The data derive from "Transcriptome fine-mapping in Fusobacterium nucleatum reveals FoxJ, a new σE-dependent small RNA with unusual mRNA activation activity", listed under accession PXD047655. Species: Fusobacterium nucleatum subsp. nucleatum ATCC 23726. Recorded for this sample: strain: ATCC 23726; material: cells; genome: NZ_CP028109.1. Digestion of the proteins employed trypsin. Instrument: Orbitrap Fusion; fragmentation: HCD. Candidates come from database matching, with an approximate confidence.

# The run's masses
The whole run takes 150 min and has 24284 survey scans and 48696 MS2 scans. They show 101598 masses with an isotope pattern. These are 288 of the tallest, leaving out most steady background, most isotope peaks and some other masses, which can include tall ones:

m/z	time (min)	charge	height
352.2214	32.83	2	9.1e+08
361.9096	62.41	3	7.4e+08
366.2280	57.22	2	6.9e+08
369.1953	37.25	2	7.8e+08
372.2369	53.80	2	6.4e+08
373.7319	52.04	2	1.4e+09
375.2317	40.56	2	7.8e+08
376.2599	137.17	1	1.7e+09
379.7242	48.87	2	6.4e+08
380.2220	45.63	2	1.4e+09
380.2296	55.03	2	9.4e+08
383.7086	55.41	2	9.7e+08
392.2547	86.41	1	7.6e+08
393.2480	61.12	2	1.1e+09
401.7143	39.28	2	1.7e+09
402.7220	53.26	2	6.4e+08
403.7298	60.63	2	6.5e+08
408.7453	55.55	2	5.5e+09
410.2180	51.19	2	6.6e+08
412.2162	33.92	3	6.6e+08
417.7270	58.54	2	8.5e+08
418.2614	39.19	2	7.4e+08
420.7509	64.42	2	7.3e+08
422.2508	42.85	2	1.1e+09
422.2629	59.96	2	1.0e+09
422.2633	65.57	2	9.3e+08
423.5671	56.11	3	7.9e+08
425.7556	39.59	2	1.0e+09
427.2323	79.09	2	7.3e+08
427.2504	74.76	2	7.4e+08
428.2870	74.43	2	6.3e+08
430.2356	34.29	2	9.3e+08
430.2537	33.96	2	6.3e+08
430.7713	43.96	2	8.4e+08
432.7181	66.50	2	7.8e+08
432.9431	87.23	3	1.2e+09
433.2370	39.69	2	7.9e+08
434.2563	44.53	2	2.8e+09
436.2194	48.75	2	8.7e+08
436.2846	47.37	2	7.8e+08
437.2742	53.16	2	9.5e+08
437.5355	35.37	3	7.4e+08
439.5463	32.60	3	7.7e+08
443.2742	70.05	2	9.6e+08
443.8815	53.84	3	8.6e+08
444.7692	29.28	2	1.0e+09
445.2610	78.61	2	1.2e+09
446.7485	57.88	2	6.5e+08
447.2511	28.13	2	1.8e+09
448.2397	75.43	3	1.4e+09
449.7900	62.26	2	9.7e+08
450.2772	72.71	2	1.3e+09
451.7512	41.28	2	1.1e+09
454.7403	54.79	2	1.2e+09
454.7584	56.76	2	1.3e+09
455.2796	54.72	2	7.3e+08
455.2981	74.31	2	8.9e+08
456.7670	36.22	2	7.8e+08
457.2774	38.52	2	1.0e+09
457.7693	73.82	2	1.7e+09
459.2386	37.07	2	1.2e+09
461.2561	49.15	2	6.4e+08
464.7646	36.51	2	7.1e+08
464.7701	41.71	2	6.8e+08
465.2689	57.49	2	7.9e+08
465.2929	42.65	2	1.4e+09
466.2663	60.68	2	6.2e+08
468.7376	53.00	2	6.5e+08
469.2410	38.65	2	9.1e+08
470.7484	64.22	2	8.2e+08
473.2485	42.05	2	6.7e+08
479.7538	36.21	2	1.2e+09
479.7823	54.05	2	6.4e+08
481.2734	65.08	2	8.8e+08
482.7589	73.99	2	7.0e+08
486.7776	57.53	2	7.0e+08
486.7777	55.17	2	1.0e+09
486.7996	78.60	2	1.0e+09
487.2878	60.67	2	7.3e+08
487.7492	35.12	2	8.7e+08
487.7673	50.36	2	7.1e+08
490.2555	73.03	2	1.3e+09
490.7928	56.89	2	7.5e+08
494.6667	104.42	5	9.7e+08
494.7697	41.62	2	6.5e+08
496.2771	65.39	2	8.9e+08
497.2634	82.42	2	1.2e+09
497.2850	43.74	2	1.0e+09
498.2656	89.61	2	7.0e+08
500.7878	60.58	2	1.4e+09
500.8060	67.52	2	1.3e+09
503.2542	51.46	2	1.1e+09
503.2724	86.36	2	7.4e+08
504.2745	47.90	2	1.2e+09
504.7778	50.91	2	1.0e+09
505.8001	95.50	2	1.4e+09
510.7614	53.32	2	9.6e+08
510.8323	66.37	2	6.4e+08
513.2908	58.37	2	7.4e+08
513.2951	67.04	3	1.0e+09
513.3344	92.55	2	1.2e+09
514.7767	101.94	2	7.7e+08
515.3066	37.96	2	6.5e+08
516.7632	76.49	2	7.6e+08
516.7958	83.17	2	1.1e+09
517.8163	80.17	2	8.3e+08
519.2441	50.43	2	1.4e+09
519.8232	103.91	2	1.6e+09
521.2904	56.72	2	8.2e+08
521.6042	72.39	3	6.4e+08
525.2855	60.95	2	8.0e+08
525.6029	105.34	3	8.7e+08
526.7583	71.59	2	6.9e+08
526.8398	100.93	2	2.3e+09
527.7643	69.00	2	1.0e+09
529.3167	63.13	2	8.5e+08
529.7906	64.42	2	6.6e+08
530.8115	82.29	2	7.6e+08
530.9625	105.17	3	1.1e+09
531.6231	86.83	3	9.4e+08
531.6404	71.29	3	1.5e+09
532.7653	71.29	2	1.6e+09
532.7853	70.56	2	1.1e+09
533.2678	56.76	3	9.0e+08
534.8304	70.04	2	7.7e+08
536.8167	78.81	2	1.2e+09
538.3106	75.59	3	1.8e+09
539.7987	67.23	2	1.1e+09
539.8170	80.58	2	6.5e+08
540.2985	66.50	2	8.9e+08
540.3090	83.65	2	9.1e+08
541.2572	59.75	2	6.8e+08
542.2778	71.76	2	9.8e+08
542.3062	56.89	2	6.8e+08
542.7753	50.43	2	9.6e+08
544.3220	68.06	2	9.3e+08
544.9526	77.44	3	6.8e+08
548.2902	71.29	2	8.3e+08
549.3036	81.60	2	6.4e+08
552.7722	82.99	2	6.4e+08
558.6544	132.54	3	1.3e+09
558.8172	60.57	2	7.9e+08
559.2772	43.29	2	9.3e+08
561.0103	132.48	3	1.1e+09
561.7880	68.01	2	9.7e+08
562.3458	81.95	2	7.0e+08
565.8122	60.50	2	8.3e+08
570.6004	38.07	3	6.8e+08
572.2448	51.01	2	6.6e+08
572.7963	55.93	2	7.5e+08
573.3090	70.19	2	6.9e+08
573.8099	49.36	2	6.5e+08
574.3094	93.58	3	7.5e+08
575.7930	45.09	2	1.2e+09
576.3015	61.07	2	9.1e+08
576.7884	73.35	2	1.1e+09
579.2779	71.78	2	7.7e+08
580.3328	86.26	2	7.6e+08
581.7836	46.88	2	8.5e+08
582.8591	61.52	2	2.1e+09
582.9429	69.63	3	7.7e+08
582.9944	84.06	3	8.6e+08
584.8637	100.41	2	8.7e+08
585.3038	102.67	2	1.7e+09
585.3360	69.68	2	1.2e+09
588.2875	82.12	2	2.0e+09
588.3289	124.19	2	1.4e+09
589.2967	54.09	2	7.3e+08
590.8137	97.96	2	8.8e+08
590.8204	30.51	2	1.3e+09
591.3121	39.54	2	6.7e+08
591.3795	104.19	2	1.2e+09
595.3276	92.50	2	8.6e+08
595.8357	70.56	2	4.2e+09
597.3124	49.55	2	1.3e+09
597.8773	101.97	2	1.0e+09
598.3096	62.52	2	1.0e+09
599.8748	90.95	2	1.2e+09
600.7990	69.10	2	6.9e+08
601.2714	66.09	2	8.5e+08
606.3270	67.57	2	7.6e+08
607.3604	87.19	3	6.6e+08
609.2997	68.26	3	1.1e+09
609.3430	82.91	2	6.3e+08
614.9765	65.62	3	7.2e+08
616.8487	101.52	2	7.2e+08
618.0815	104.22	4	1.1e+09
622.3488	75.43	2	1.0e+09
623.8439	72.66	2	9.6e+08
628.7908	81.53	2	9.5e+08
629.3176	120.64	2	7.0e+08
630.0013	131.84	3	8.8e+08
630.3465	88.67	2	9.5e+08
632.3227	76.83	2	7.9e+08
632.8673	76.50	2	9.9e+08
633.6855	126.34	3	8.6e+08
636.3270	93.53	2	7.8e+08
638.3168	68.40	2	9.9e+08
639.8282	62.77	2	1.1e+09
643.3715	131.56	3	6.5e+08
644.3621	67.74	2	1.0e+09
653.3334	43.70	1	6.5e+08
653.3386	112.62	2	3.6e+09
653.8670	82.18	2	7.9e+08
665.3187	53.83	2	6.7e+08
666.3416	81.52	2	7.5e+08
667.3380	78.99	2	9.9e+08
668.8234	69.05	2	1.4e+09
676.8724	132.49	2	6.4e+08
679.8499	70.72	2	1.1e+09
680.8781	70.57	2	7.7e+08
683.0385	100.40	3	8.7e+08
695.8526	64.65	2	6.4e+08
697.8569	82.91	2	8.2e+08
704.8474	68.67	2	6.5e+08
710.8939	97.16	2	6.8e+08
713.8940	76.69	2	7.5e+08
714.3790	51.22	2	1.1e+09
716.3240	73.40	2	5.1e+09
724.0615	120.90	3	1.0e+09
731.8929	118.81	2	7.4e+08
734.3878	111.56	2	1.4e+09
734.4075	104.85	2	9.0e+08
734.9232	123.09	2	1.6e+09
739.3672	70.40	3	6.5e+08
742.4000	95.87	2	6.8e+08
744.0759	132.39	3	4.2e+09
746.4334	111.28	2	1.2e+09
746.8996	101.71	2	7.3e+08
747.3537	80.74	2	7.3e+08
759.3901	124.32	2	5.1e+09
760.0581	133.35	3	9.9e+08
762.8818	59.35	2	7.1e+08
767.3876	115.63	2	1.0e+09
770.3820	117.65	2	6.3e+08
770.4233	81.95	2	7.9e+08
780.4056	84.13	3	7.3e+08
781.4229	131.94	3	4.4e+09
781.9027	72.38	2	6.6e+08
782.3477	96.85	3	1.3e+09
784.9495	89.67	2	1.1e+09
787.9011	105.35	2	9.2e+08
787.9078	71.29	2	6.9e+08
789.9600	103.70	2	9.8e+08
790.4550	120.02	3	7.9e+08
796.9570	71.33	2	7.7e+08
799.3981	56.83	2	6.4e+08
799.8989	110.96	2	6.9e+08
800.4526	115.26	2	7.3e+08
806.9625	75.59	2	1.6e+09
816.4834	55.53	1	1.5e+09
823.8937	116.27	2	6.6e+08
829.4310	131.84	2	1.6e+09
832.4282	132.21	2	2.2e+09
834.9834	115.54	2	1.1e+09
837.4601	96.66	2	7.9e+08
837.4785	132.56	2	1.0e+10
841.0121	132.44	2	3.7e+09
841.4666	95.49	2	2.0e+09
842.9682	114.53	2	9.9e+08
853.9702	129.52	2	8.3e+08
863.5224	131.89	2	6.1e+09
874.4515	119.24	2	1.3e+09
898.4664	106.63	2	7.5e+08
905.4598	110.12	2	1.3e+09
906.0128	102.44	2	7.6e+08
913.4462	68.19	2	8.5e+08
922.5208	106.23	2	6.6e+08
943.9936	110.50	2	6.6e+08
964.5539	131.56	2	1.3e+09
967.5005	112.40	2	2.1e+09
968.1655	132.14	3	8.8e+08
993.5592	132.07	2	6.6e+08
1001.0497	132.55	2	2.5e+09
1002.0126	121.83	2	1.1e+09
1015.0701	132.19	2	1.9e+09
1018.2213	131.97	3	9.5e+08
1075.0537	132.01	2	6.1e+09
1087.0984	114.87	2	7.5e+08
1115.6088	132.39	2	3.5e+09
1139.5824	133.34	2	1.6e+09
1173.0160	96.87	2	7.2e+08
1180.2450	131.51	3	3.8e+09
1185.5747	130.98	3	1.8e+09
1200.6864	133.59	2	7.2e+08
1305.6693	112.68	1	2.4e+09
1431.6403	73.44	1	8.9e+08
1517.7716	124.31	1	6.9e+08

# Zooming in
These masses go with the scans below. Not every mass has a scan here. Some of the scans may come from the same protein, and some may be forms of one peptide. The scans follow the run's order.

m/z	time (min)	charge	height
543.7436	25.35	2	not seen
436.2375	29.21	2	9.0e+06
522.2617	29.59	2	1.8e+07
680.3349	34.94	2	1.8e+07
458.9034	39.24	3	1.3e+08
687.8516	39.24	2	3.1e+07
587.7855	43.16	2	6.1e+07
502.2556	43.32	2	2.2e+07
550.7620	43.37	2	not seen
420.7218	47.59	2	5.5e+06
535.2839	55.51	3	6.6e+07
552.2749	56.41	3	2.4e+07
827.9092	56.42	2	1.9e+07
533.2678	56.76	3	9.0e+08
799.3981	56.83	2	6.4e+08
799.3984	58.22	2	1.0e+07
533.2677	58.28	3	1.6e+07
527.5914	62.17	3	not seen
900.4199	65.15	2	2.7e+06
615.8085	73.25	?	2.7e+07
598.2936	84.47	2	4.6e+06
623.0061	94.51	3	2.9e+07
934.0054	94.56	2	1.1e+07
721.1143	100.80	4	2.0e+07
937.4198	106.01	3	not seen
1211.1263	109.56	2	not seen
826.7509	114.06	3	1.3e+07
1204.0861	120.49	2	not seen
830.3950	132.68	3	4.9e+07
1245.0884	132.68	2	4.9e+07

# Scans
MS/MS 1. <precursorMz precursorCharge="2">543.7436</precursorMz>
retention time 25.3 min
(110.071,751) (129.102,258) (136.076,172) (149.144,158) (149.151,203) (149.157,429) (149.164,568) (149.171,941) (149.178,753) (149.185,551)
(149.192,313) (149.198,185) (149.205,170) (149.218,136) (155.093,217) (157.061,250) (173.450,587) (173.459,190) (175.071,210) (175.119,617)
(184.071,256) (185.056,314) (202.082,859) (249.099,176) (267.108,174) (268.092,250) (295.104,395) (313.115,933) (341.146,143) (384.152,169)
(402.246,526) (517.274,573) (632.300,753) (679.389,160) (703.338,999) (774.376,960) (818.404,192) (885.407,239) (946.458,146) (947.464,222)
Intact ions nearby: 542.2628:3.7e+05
Leading candidate: D[Dehydrated]SQAADDQVR (0.50); or DS[Dehydrated]QAADDQVR (0.35)
The doubt is over which residue is modified.
Source protein: Major outer membrane protein (HMPREF0397_1003, D5RCR8)
Peak annotations for the leading candidate:
mz,ion
157.06,a2
175.12,y1
185.06,b2
295.10,b3-H2O
313.12,b3
384.15,b4
402.25,y3
517.27,y4
632.30,y5
703.34,y6
774.38,y7
885.41,y8-NH3

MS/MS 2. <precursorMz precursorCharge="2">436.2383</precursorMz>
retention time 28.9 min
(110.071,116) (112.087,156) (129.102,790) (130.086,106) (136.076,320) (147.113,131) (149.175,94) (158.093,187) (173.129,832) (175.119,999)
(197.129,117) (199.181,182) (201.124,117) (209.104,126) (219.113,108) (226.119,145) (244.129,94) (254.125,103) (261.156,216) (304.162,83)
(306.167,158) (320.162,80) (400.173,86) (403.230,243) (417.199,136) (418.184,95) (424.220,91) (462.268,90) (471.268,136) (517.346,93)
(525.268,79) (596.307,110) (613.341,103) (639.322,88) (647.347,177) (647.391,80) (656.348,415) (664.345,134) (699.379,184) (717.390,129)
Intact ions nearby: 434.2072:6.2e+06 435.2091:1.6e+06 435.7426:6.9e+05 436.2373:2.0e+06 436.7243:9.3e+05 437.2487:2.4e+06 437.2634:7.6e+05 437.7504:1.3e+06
Leading candidate: KFATYNK (0.99)
Source protein: Major outer membrane protein (HMPREF0397_1003, D5RCR8)
Peak annotations:
mz,ion
129.10,y1-H2O
130.09,y1-NH3
136.08,immonium Y
147.11,y1
244.13,y2-NH3
261.16,y2
306.17,b5++
424.22,y3
525.27,y4
596.31,y5

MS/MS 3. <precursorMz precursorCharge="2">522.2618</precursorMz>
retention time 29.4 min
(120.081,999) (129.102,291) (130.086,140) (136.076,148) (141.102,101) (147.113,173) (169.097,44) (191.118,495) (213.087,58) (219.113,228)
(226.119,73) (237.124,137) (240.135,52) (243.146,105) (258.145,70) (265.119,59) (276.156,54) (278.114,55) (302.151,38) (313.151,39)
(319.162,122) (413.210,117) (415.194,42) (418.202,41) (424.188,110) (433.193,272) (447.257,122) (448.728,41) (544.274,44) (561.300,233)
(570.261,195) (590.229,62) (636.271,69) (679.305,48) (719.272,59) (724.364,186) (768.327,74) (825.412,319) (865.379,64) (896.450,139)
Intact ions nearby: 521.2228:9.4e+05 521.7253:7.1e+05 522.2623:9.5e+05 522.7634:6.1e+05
Leading candidate: FATYNKGDK (0.99)
Source protein: Major outer membrane protein (HMPREF0397_1003, D5RCR8)
Peak annotations:
mz,ion
120.08,immonium F
129.10,y1-H2O
130.09,y1-NH3
136.08,immonium Y
147.11,y1
191.12,a2
219.11,b2
237.12,internal TY-CO
243.15,internal NK
265.12,internal TY
278.11,internal YN
302.15,b3-H2O
319.16,y3
413.21,y7++
415.19,internal NKGD
447.26,y4
448.73,y8++
544.27,y5-NH3
561.30,y5
724.36,y6
825.41,y7
896.45,y8

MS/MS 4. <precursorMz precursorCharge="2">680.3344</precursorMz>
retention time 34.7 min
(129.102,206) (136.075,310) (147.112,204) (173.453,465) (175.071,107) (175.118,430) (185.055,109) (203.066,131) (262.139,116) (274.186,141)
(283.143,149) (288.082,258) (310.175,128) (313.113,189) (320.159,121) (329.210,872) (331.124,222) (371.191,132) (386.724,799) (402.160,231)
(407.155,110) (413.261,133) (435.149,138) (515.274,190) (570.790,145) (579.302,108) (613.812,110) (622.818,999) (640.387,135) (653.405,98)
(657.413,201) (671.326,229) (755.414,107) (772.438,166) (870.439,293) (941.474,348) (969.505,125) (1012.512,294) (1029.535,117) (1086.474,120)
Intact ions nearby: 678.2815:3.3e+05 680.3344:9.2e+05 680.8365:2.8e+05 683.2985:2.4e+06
Leading candidate: DSQAADDQVRVR (0.99)
Source protein: Major outer membrane protein (HMPREF0397_1003, D5RCR8)
Peak annotations:
mz,ion
175.07,a2
175.12,y1
185.06,b2-H2O
203.07,b2
274.19,y2
313.11,b3-H2O
331.12,b3
386.72,y6++
402.16,b4
413.26,y3-NH3
515.27,y9++
570.79,y10-NH3++
579.30,y10++
613.81,y11-H2O++
622.82,y11++
640.39,y5-NH3
657.41,y5
671.33,precursor-H2O++
755.41,y6-NH3
772.44,y6
870.44,y7-NH3
941.47,y8-NH3
1012.51,y9-NH3
1029.54,y9
1086.47,b10

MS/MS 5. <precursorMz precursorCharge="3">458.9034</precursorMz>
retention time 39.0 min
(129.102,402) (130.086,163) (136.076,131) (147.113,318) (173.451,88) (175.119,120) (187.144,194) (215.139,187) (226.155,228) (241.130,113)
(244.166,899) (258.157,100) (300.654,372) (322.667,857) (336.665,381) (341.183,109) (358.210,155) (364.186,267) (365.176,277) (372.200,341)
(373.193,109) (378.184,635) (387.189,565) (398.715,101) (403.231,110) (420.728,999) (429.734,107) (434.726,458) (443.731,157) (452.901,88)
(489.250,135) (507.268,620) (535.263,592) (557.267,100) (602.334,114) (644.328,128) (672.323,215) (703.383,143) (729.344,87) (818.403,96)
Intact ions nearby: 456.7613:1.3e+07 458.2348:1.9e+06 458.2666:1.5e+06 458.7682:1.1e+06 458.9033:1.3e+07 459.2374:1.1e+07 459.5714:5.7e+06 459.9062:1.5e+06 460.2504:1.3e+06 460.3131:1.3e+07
Leading candidate: TRNYHTLMNPK (0.99)
Source protein: Major outer membrane protein (HMPREF0397_1003, D5RCR8)
Peak annotations:
mz,ion
129.10,y1-H2O
130.09,y1-NH3
136.08,immonium Y
147.11,y1
187.14,internal TL-CO
215.14,internal TL
226.16,y2-H2O
241.13,b2-NH3
244.17,y2
258.16,b2
336.67,b5++
341.18,y3-NH3
358.21,y3
372.20,b3
378.18,b6-H2O++
387.19,b6++
420.73,y7++
434.73,b7-H2O++
443.73,b7++
452.90,precursor-H2O+++
489.25,y4
507.27,a4
535.26,b4
557.27,b9-H2O++
602.33,y5
644.33,a5
672.32,b5
703.38,y6

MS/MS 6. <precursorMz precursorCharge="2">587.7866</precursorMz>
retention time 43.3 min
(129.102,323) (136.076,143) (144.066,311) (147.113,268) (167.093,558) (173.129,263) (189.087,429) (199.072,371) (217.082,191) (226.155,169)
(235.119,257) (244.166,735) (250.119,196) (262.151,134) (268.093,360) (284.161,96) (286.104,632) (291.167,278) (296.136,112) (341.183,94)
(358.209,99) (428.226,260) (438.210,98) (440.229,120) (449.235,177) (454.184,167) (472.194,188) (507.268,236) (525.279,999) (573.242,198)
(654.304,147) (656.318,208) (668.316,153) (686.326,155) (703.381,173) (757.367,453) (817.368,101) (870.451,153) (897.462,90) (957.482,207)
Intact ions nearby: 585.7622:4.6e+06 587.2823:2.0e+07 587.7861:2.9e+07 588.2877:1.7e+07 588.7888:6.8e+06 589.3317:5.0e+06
Against scan 5, this peptide measures about 200.13 Da lighter. Shared peaks include that scan's y1, y2, y3 and y6. Shifted by that mass: that scan's b5 to 472.19 (b3 here).
Leading candidate: NYH[Carbamidomethyl]TLMNPK (0.90)
Source protein: Major outer membrane protein (HMPREF0397_1003, D5RCR8)
Peak annotations:
mz,ion
129.10,y1-H2O
136.08,immonium Y
147.11,y1
226.16,y2-H2O
244.17,y2
250.12,a2
341.18,y3-NH3
358.21,y3
440.23,y7-H2O++
449.24,y7++
454.18,b3-H2O
472.19,b3
573.24,b4
668.32,b5-H2O
686.33,b5
703.38,y6
817.37,b6
897.46,y7

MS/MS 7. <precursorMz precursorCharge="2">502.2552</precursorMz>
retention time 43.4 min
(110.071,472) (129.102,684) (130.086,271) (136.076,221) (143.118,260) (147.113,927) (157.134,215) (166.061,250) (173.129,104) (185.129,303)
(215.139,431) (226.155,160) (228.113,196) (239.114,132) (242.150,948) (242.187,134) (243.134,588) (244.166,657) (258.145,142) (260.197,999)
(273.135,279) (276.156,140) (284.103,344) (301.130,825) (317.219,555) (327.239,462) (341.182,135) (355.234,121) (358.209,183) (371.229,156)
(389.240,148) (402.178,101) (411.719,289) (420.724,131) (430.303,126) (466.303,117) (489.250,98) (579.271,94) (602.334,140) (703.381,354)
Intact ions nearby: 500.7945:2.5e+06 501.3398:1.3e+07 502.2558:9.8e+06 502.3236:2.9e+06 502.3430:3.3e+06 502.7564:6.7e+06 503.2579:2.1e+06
Compared with scan 6, this peptide measures about 171.06 Da lighter. Shared peaks include that scan's y1, y2, y3 and y6. Shifted by that mass: scan 6's b3 to 301.13 (b2 here), b4 to 402.18 (b3 here).
Leading candidate: YHTLMNPK (0.99)
Source protein: Major outer membrane protein (HMPREF0397_1003, D5RCR8)
Peak annotations:
mz,ion
110.07,immonium H
129.10,y1-H2O
130.09,y1-NH3
136.08,immonium Y
147.11,y1
226.16,y2-H2O
244.17,y2
273.14,a2
301.13,b2
341.18,y3-NH3
358.21,y3
402.18,b3
411.72,y7-H2O++
420.72,y7++
489.25,y4
602.33,y5
703.38,y6

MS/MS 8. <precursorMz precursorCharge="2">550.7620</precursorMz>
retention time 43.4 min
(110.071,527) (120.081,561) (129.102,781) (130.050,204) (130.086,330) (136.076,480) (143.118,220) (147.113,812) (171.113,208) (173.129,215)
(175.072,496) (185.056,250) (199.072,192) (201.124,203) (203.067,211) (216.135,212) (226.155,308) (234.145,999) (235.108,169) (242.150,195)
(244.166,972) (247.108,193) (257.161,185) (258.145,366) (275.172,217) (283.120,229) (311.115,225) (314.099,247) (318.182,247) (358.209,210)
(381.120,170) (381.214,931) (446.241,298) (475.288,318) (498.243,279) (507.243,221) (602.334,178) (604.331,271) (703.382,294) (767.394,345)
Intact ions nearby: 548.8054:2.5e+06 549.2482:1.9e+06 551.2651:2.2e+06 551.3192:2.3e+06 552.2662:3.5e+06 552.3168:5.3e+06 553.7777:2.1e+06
Compared with scan 6, this peptide measures about 74.05 Da lighter. Recurring here: scan 6's y1, y2, y3 and y6.
Leading candidate: N[Ammonia-loss]YHTLMNPK (0.70); or another sequence or form (0.30)
Source protein: Major outer membrane protein (HMPREF0397_1003, D5RCR8), if the peptide is right
Peak annotations:
mz,ion
110.07,immonium H
129.10,y1-H2O
130.09,y1-NH3
136.08,immonium Y
147.11,y1
226.16,y2-H2O
244.17,y2
358.21,y3
381.12,b3-NH3
602.33,y5
703.38,y6

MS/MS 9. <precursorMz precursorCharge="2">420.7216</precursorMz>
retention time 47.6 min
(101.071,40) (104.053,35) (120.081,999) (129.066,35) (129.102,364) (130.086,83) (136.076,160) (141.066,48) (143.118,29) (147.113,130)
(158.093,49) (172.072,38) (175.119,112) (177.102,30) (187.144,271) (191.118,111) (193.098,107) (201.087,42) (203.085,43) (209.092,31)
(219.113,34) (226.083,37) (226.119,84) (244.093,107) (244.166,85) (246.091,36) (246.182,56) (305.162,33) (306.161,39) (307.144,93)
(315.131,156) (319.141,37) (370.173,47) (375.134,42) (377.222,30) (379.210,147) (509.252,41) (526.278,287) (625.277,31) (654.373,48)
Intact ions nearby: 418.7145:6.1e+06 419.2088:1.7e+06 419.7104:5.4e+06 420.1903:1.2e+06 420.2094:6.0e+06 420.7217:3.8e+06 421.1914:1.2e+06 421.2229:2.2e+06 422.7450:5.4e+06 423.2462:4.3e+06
Leading candidate: ADKFGFR (0.98)
Source protein: Major outer membrane protein (HMPREF0397_1003, D5RCR8)
Peak annotations:
mz,ion
120.08,immonium F
158.09,y1-NH3
175.12,y1
305.16,y2-NH3
379.21,y3
509.25,y4-NH3
526.28,y4
654.37,y5

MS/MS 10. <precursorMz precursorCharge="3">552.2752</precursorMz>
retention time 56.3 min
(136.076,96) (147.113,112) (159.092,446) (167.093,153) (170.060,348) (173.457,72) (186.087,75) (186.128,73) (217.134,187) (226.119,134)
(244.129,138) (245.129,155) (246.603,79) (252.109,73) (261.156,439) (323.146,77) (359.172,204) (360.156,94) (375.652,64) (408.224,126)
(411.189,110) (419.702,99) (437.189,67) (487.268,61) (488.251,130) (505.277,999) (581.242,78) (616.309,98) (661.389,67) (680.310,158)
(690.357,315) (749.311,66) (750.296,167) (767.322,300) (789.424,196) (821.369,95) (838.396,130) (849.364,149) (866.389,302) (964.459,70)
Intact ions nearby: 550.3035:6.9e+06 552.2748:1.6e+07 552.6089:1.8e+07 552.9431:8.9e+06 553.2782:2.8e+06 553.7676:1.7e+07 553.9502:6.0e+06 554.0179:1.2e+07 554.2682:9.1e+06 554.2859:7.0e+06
Leading candidate: WAGH[Carbamidomethyl]NSGVVGQPFNK (0.55); or [Carbamidomethyl]-WAGHNSGVVGQPFNK (0.15); or another sequence or form (0.30)
The doubt is over which residue is modified.
Source protein: Major outer membrane protein (HMPREF0397_1003, D5RCR8), if the peptide is right
Peak annotations for the leading candidate:
mz,ion
147.11,y1
159.09,immonium W
186.09,internal GQ
217.13,internal PF-CO
226.12,internal QP
244.13,y2-NH3
245.13,internal PF
252.11,internal GH[Carbamidomethyl]
261.16,y2
323.15,internal AGH[Carbamidomethyl]
359.17,internal PFN
375.65,b7-NH3++
408.22,y3
437.19,internal AGH[Carbamidomethyl]N
487.27,y4-H2O
488.25,y4-NH3
505.28,y4
616.31,y5-NH3
690.36,y6
749.31,b7-H2O
750.30,b7-NH3
767.32,b7
789.42,y7
838.40,a8
849.36,b8-NH3
866.39,b8

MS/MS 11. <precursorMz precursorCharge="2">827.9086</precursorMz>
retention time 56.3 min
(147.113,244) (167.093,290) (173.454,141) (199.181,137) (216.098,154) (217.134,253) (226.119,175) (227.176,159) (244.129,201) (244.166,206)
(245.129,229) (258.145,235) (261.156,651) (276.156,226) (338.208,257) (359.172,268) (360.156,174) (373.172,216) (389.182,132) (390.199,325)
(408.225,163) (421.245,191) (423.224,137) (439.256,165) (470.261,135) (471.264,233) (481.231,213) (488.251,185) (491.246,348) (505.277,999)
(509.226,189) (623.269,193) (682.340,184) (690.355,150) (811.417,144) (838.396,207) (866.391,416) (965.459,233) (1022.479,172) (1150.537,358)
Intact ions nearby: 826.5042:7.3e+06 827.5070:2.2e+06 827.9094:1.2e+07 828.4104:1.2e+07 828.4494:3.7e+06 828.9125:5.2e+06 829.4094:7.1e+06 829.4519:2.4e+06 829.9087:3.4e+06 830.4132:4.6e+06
Leading candidate: [Carbamidomethyl]-WAGHNSGVVGQPFNK (0.60); or WAGH[Carbamidomethyl]NSGVVGQPFNK (0.15); or another sequence or form (0.25)
The doubt is over which residue is modified.
Source protein: Major outer membrane protein (HMPREF0397_1003, D5RCR8), if the peptide is right
Peak annotations for the leading candidate:
mz,ion
147.11,y1
217.13,internal PF-CO
226.12,internal QP
244.13,y2-NH3
245.13,internal PF
261.16,y2
359.17,internal PFN
408.23,y3
481.23,a4
488.25,y4-NH3
505.28,y4
509.23,b4
623.27,b5
690.36,y6
838.40,a8
866.39,b8
965.46,b9
1022.48,b10
1150.54,b11

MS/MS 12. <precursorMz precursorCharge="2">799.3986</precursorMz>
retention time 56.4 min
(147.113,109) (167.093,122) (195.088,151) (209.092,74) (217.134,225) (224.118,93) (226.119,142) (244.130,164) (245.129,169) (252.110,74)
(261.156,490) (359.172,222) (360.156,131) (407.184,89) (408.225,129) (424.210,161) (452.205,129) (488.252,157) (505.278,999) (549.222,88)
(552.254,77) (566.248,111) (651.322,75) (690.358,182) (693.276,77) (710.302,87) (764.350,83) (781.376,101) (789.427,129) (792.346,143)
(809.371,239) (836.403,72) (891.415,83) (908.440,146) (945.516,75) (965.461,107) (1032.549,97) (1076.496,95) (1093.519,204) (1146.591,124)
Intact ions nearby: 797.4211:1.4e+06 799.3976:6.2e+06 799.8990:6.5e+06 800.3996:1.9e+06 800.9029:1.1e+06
Leading candidate: WAGHNSGVVGQPFNK (0.99)
Source protein: Major outer membrane protein (HMPREF0397_1003, D5RCR8)
Peak annotations:
mz,ion
147.11,y1
167.09,internal GH-CO
195.09,internal GH
217.13,internal PF-CO
226.12,internal QP
244.13,y2-NH3
245.13,internal PF
252.11,internal HN
261.16,y2
359.17,internal PFN
408.23,y3
424.21,a4
452.21,b4
488.25,y4-NH3
505.28,y4
549.22,b5-NH3
566.25,b5
690.36,y6
693.28,b7-NH3
710.30,b7
781.38,a8
789.43,y7
792.35,b8-NH3
809.37,b8
891.42,b9-NH3
908.44,b9
945.52,y9
965.46,b10
1032.55,y10
1076.50,b11-NH3
1093.52,b11
1146.59,y11

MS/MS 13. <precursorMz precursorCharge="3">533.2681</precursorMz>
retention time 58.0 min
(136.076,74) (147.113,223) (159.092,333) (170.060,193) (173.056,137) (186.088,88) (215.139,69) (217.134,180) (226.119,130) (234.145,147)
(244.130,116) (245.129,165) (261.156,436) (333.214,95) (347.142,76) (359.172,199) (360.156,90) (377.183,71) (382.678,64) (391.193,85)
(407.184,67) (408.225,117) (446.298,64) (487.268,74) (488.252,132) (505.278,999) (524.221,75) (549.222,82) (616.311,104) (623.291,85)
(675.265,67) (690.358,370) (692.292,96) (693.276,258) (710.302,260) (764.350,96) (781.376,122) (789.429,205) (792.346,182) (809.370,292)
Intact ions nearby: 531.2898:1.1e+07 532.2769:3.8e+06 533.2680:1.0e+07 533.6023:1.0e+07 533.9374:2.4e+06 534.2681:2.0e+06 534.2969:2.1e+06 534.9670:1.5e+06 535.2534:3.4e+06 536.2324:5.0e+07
Same neutral mass as scan 12, in a different charge state, but 2 min later. The peaks in common include scan 12's b7, b8, y1, y2, y3, y4, y6 and y7.
Leading candidate: WAGHNSGVVGQPFNK (0.99)
Source protein: Major outer membrane protein (HMPREF0397_1003, D5RCR8)
Peak annotations:
mz,ion
147.11,y1
159.09,immonium W
186.09,internal GQ
217.13,internal PF-CO
226.12,internal QP
244.13,y2-NH3
245.13,internal PF
261.16,y2
347.14,b7-NH3++
359.17,internal PFN
408.23,y3
487.27,y4-H2O
488.25,y4-NH3
505.28,y4
549.22,b5-NH3
616.31,y5-NH3
690.36,y6
692.29,b7-H2O
693.28,b7-NH3
710.30,b7
781.38,a8
789.43,y7
792.35,b8-NH3
809.37,b8

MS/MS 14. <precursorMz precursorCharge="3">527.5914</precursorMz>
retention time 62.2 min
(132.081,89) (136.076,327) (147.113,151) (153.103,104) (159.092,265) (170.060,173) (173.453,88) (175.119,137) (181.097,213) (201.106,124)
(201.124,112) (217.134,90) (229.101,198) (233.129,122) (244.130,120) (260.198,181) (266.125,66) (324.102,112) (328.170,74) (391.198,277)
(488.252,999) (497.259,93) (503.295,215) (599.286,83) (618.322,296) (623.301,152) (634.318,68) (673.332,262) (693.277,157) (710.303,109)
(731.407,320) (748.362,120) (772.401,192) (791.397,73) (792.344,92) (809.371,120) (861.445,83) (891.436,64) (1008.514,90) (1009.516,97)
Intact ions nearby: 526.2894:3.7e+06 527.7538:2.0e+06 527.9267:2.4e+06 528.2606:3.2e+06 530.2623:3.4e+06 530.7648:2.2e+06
Against scan 13, the neutral mass is about 17.03 Da lighter. Shared peaks include scan 13's b7, b8 and y1. Moved by the same mass: that scan's y2 to 244.13, y3 to 391.20, y4 to 488.25, y6 to 673.33, y7 to 772.40.
Leading candidate: WAGHNSGVVGQPFN[Ammonia-loss]K (0.75); or another sequence or form (0.25)
Source protein: Major outer membrane protein (HMPREF0397_1003, D5RCR8), if the peptide is right
Peak annotations:
mz,ion
147.11,y1
159.09,immonium W
244.13,y2
266.13,internal AGH
391.20,y3
488.25,y4
599.29,y5-NH3
673.33,y6
693.28,b7-NH3
710.30,b7
772.40,y7
792.34,b8-NH3
809.37,b8

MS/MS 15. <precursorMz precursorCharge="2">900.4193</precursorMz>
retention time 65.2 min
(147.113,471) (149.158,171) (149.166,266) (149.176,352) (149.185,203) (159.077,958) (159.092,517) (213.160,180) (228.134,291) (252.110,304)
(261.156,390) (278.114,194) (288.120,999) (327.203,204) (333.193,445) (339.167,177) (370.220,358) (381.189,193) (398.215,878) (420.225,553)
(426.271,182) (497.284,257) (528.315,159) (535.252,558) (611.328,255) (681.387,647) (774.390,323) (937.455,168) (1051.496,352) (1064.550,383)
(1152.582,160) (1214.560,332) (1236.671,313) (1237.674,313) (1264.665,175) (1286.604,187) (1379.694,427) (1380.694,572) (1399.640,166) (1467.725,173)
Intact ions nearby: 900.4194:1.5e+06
Leading candidate: SAELNAYNYYNVHNK (0.99)
Source protein: Major outer membrane protein (HMPREF0397_1003, D5RCR8)
Peak annotations:
mz,ion
147.11,y1
159.08,b2
228.13,internal LN
252.11,internal HN
261.16,y2
278.11,internal YN
288.12,b3
381.19,y3-NH3
398.22,y3
497.28,y4
611.33,y5
774.39,y6
937.46,y7
1051.50,y8
1214.56,y9
1399.64,y11

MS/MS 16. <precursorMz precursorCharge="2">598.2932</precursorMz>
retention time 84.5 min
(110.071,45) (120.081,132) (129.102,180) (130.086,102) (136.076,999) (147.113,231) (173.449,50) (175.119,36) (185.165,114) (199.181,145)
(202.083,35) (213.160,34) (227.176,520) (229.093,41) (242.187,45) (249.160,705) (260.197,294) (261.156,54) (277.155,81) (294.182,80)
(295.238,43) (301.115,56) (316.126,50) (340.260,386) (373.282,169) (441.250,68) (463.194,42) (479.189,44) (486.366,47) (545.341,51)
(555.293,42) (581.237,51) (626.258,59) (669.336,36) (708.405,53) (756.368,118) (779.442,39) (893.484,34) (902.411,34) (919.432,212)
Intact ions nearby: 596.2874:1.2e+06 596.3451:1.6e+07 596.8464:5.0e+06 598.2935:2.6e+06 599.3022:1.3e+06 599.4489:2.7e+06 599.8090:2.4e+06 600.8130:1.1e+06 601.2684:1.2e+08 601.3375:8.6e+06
Leading candidate: YIYSNNFFK (0.99)
Source protein: Major outer membrane protein (HMPREF0397_1003, D5RCR8)
Peak annotations:
mz,ion
120.08,immonium F
129.10,y1-H2O
130.09,y1-NH3
136.08,immonium Y
147.11,y1
202.08,internal SN
229.09,internal NN
249.16,a2
277.16,b2
294.18,y2
316.13,internal SNN
441.25,y3
463.19,internal SNNF
479.19,internal YSNN
555.29,y4
669.34,y5
756.37,y6
902.41,b7
919.43,y7

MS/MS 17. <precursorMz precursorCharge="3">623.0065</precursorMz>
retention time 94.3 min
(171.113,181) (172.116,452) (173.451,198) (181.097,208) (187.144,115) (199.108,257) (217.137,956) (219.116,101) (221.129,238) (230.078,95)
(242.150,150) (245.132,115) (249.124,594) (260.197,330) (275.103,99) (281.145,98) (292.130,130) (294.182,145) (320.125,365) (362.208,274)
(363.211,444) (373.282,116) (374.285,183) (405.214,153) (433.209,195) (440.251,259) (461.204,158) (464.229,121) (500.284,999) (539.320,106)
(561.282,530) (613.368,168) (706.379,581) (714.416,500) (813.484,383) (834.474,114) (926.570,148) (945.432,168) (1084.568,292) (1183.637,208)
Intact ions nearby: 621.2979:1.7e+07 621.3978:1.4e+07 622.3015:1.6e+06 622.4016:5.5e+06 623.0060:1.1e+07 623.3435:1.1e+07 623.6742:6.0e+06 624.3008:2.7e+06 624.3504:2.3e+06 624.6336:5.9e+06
Leading candidate: MLPTLQVSYKPTDFVK (0.90)
Source protein: Major outer membrane protein (HMPREF0397_1003, D5RCR8)
Peak annotations:
mz,ion
217.14,a2
245.13,b2
440.25,internal PTLQ
461.20,internal PTDF
539.32,internal PTLQV
706.38,y6
834.47,y7
1084.57,y9
1183.64,y10

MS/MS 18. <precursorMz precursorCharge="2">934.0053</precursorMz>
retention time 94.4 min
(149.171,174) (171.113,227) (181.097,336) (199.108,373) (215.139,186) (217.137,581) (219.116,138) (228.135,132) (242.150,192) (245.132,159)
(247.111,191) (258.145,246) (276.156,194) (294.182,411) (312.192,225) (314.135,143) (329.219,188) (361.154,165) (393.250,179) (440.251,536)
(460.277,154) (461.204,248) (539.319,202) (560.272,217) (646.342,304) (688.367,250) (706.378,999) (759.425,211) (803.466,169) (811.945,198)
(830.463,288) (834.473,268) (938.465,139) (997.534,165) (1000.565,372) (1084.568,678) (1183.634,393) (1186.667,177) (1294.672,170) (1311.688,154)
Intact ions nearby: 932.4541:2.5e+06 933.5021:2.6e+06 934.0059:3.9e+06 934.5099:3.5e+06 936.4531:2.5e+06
Same neutral mass as scan 17, in a different charge state and at about the same time. Shared peaks include scan 17's b2, y6, y7, y9 and y10.
Leading candidate: MLPTLQVSYKPTDFVK (0.98)
Source protein: Major outer membrane protein (HMPREF0397_1003, D5RCR8)
Peak annotations:
mz,ion
217.14,a2
245.13,b2
294.18,internal LPT-H2O
312.19,internal LPT
314.14,internal PTD
393.25,y3
440.25,internal PTLQ
461.20,internal PTDF
539.32,internal PTLQV
560.27,internal PTDFV
688.37,y6-H2O
706.38,y6
811.95,y14++
834.47,y7
997.53,y8
1084.57,y9
1183.63,y10
1294.67,y11-NH3
1311.69,y11

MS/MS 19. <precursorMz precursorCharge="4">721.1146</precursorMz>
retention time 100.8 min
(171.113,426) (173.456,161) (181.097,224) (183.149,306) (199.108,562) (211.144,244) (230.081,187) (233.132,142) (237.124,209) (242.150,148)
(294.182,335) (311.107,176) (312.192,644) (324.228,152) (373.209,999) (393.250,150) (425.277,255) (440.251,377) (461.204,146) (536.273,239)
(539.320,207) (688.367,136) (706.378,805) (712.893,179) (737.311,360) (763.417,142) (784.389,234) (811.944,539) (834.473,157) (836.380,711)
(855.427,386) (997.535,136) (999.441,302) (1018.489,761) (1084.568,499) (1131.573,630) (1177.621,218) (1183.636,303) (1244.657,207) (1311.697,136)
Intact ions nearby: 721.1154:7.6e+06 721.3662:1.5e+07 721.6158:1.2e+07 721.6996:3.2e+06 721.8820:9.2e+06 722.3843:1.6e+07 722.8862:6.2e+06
Against scan 17, the neutral mass is about 1014.43 Da heavier. The peaks in common include scan 17's y6, y7, y9 and y10.
Leading candidate: DSNKYEVYM[Oxidation]LPTLQVSYKPTDFVK (0.98)
Source protein: Major outer membrane protein (HMPREF0397_1003, D5RCR8)
Peak annotations:
mz,ion
393.25,y3
440.25,internal PTLQ
461.20,internal PTDF
539.32,internal PTLQV
688.37,y6-H2O
706.38,y6
712.89,y12++
737.31,b6
763.42,y13++
811.94,y14++
834.47,y7
836.38,b7
997.54,y8
999.44,b8
1084.57,y9
1183.64,y10
1311.70,y11
Likely also present: TPILYAFTYPEK (2+), giving b2 199.11, b3 312.19, y3 373.21, b4 425.28, y4 536.27, y6 784.39, y7 855.43, y8 1018.49, y9 1131.57, y10 1244.66

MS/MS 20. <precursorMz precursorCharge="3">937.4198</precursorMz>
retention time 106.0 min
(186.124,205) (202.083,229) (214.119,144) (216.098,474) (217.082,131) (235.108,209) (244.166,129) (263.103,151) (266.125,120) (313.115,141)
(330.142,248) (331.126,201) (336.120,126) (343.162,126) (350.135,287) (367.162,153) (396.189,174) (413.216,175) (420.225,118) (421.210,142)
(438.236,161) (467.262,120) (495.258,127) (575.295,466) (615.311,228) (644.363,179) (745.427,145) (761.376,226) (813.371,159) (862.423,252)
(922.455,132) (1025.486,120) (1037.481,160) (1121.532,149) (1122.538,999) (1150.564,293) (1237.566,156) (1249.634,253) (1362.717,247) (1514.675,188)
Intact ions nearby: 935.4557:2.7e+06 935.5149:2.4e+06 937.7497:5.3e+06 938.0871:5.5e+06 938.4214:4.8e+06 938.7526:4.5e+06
Leading candidate: TNNVELSFDFEGGYDPYTWHQYK (0.90)
Source protein: Major outer membrane protein (HMPREF0397_1003, D5RCR8)
Peak annotations:
mz,ion
186.12,internal NV-CO
214.12,internal NV
216.10,b2
235.11,internal SF
263.10,internal FD
266.13,internal HQ
313.12,b3-NH3
330.14,b3
336.12,internal GYD
343.16,internal NVE
350.14,internal SFD
420.23,y3-H2O
421.21,y3-NH3
438.24,y3
575.30,y4
761.38,y5
813.37,internal PYTWHQ
862.42,y6
1025.49,y7
1122.54,y8
1237.57,y9
1514.68,y12

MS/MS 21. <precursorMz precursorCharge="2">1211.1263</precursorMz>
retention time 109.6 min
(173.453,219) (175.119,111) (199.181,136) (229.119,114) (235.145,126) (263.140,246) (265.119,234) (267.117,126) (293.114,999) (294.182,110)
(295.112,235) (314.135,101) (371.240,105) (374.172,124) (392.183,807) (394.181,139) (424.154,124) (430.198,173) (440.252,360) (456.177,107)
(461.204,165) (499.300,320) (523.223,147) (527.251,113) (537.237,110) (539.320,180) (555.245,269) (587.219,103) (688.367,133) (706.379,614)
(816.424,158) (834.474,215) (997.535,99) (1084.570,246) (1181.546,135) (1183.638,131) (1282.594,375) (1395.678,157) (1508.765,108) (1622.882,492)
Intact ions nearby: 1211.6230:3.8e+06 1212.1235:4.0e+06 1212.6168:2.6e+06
Relative to scan 17, the neutral mass is about 554.24 Da heavier. Shared peaks include scan 17's y6, y7, y9 and y10.
Leading candidate: YEVYMLPTLQVSYKPTDFVK (0.90)
Source protein: Major outer membrane protein (HMPREF0397_1003, D5RCR8)
Peak annotations:
mz,ion
229.12,internal EV
235.15,internal VY-CO
263.14,internal VY
265.12,a2
267.12,internal YM-CO
293.11,b2
295.11,internal YM
314.14,internal PTD
374.17,b3-H2O
392.18,b3
394.18,internal VYM
440.25,internal PTLQ
461.20,internal PTDF
523.22,internal EVYM
527.25,a4
537.24,b4-H2O
539.32,internal PTLQV
555.25,b4
688.37,y6-H2O
706.38,y6
834.47,y7
997.54,y8
1084.57,y9
1183.64,y10
1622.88,y14

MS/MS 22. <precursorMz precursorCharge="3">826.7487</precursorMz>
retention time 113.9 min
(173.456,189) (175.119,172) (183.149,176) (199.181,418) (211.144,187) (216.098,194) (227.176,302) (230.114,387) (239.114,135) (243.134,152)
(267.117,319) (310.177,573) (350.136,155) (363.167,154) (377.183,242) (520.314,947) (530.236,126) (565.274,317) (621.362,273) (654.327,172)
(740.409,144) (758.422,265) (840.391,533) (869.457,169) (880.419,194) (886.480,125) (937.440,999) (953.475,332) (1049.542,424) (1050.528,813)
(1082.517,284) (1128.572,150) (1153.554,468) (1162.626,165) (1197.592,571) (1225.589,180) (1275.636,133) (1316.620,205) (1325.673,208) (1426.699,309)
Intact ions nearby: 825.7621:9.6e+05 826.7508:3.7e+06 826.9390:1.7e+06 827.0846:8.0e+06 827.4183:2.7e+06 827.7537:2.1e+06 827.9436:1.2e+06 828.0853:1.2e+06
Leading candidate: KSQFYGEIEAYLYQHTPLYK (0.99)
Source protein: Major outer membrane protein (HMPREF0397_1003, D5RCR8)
Peak annotations:
mz,ion
183.15,internal PL-CO
211.14,internal PL
216.10,internal SQ
239.11,internal HT
243.13,internal EI
310.18,y2
350.14,internal YGE
363.17,internal SQF
520.31,y4
530.24,internal YQHT
621.36,y5
654.33,b5
740.41,y6-H2O
758.42,y6
840.39,b7
869.46,y7-NH3
886.48,y7
953.48,b8
1049.54,y8
1082.52,b9
1153.55,b10
1162.63,y9
1316.62,b11
Likely also present: IITQFLGSLDNFER (2+), giving y1 175.12, b2 227.18, y4 565.27, y7 880.42, y8 937.44, y9 1050.53, y10 1197.59, y12 1426.70

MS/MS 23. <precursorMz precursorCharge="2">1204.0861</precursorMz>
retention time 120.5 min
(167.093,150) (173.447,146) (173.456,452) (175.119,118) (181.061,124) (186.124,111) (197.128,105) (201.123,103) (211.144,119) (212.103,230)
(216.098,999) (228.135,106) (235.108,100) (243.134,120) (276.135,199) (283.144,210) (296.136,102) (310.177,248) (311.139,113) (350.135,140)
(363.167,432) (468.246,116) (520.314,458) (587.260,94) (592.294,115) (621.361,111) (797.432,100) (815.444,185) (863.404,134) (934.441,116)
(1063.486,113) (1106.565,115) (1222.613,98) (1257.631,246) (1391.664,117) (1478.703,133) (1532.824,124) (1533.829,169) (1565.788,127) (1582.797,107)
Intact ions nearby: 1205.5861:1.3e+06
Leading candidate: SQFYGEIEAYLYQH[Carbamidomethyl]TPLYK (0.40); or another sequence or form (0.60)
Source protein: Major outer membrane protein (HMPREF0397_1003, D5RCR8), if the peptide is right
Peak annotations:
mz,ion
216.10,b2
310.18,y2
350.14,internal YGE
363.17,b3
520.31,y4
587.26,internal YQH[Carbamidomethyl]T
621.36,y5
797.43,y6-H2O
815.44,y6
1106.57,y8
1582.80,y12

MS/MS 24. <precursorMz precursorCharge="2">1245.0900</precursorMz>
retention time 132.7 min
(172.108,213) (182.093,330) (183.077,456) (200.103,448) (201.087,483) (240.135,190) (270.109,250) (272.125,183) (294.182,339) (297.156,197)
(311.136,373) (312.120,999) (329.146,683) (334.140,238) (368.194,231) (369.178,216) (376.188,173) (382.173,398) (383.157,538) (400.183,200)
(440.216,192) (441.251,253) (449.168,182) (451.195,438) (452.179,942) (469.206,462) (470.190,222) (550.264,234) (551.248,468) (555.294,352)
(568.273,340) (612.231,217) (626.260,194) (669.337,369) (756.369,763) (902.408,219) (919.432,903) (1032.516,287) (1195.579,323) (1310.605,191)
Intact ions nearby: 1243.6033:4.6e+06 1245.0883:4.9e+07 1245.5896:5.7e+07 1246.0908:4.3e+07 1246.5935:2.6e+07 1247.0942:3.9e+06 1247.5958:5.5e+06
Relative to scan 16, the neutral mass is about 1293.59 Da heavier. The peaks in common include that scan's y2, y3, y4, y5, y6 and y7.
Leading candidate: QAEASVLFDFADYIYSNNFFK (0.99)
Source protein: Major outer membrane protein (HMPREF0397_1003, D5RCR8)
Peak annotations:
mz,ion
172.11,a2
182.09,b2-H2O
183.08,b2-NH3
200.10,b2
201.09,internal AE
272.13,internal AEA
294.18,y2
311.14,b3-H2O
312.12,b3-NH3
329.15,b3
334.14,internal DFA
376.19,internal LFD
382.17,b4-H2O
383.16,b4-NH3
400.18,b4
440.22,internal YIY
441.25,y3
449.17,internal DFAD
469.21,b5-H2O
470.19,b5-NH3
555.29,y4
568.27,b6-H2O
669.34,y5
756.37,y6
902.41,y7-NH3
919.43,y7
1032.52,y8
1195.58,y9
1310.61,y10

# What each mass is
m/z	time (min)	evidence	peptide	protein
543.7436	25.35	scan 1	D[Dehydrated]SQAADDQVR (site uncertain)	Major outer membrane protein (D5RCR8)
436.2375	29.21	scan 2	KFATYNK	Major outer membrane protein (D5RCR8)
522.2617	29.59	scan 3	FATYNKGDK	Major outer membrane protein (D5RCR8)
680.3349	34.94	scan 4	DSQAADDQVRVR	Major outer membrane protein (D5RCR8)
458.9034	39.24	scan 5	TRNYHTLMNPK	Major outer membrane protein (D5RCR8)
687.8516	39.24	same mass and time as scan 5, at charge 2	TRNYHTLMNPK	Major outer membrane protein (D5RCR8)
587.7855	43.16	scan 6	NYH[Carbamidomethyl]TLMNPK	Major outer membrane protein (D5RCR8)
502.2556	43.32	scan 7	YHTLMNPK	Major outer membrane protein (D5RCR8)
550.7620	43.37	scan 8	N[Ammonia-loss]YHTLMNPK (uncertain)	Major outer membrane protein (D5RCR8), if the peptide is right
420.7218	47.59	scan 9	ADKFGFR	Major outer membrane protein (D5RCR8)
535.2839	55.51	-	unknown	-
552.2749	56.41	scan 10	WAGH[Carbamidomethyl]NSGVVGQPFNK (uncertain)	Major outer membrane protein (D5RCR8), if the peptide is right
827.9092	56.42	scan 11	[Carbamidomethyl]-WAGHNSGVVGQPFNK (uncertain)	Major outer membrane protein (D5RCR8), if the peptide is right
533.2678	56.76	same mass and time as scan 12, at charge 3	WAGHNSGVVGQPFNK	Major outer membrane protein (D5RCR8)
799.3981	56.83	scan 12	WAGHNSGVVGQPFNK	Major outer membrane protein (D5RCR8)
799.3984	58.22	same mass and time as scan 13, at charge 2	WAGHNSGVVGQPFNK	Major outer membrane protein (D5RCR8)
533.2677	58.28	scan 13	WAGHNSGVVGQPFNK	Major outer membrane protein (D5RCR8)
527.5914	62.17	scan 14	WAGHNSGVVGQPFN[Ammonia-loss]K (uncertain)	Major outer membrane protein (D5RCR8), if the peptide is right
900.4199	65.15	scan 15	SAELNAYNYYNVHNK	Major outer membrane protein (D5RCR8)
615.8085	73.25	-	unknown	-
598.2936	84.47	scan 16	YIYSNNFFK	Major outer membrane protein (D5RCR8)
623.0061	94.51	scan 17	MLPTLQVSYKPTDFVK	Major outer membrane protein (D5RCR8)
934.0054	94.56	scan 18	MLPTLQVSYKPTDFVK	Major outer membrane protein (D5RCR8)
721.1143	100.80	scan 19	DSNKYEVYM[Oxidation]LPTLQVSYKPTDFVK	Major outer membrane protein (D5RCR8)
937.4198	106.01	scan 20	TNNVELSFDFEGGYDPYTWHQYK	Major outer membrane protein (D5RCR8)
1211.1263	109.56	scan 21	YEVYMLPTLQVSYKPTDFVK	Major outer membrane protein (D5RCR8)
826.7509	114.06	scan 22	KSQFYGEIEAYLYQHTPLYK	Major outer membrane protein (D5RCR8)
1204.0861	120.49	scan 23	SQFYGEIEAYLYQH[Carbamidomethyl]TPLYK (only a guess)	Major outer membrane protein (D5RCR8), if the peptide is right
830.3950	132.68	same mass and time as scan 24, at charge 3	QAEASVLFDFADYIYSNNFFK	Major outer membrane protein (D5RCR8)
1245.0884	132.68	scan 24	QAEASVLFDFADYIYSNNFFK	Major outer membrane protein (D5RCR8)

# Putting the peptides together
- Scans 1, 2, 3, 4, 5, 6, 7, 9, 12, 13, 15, 16, 17, 18, 19, 20, 21, 22 and 24: 17 peptides of Major outer membrane protein (HMPREF0397_1003, D5RCR8). These scans cover residues 112-134, 166-193, 200-214, 235-302 and 308-331 of its 368 residues. Scans 8, 10, 11, 14 and 23 may belong here too.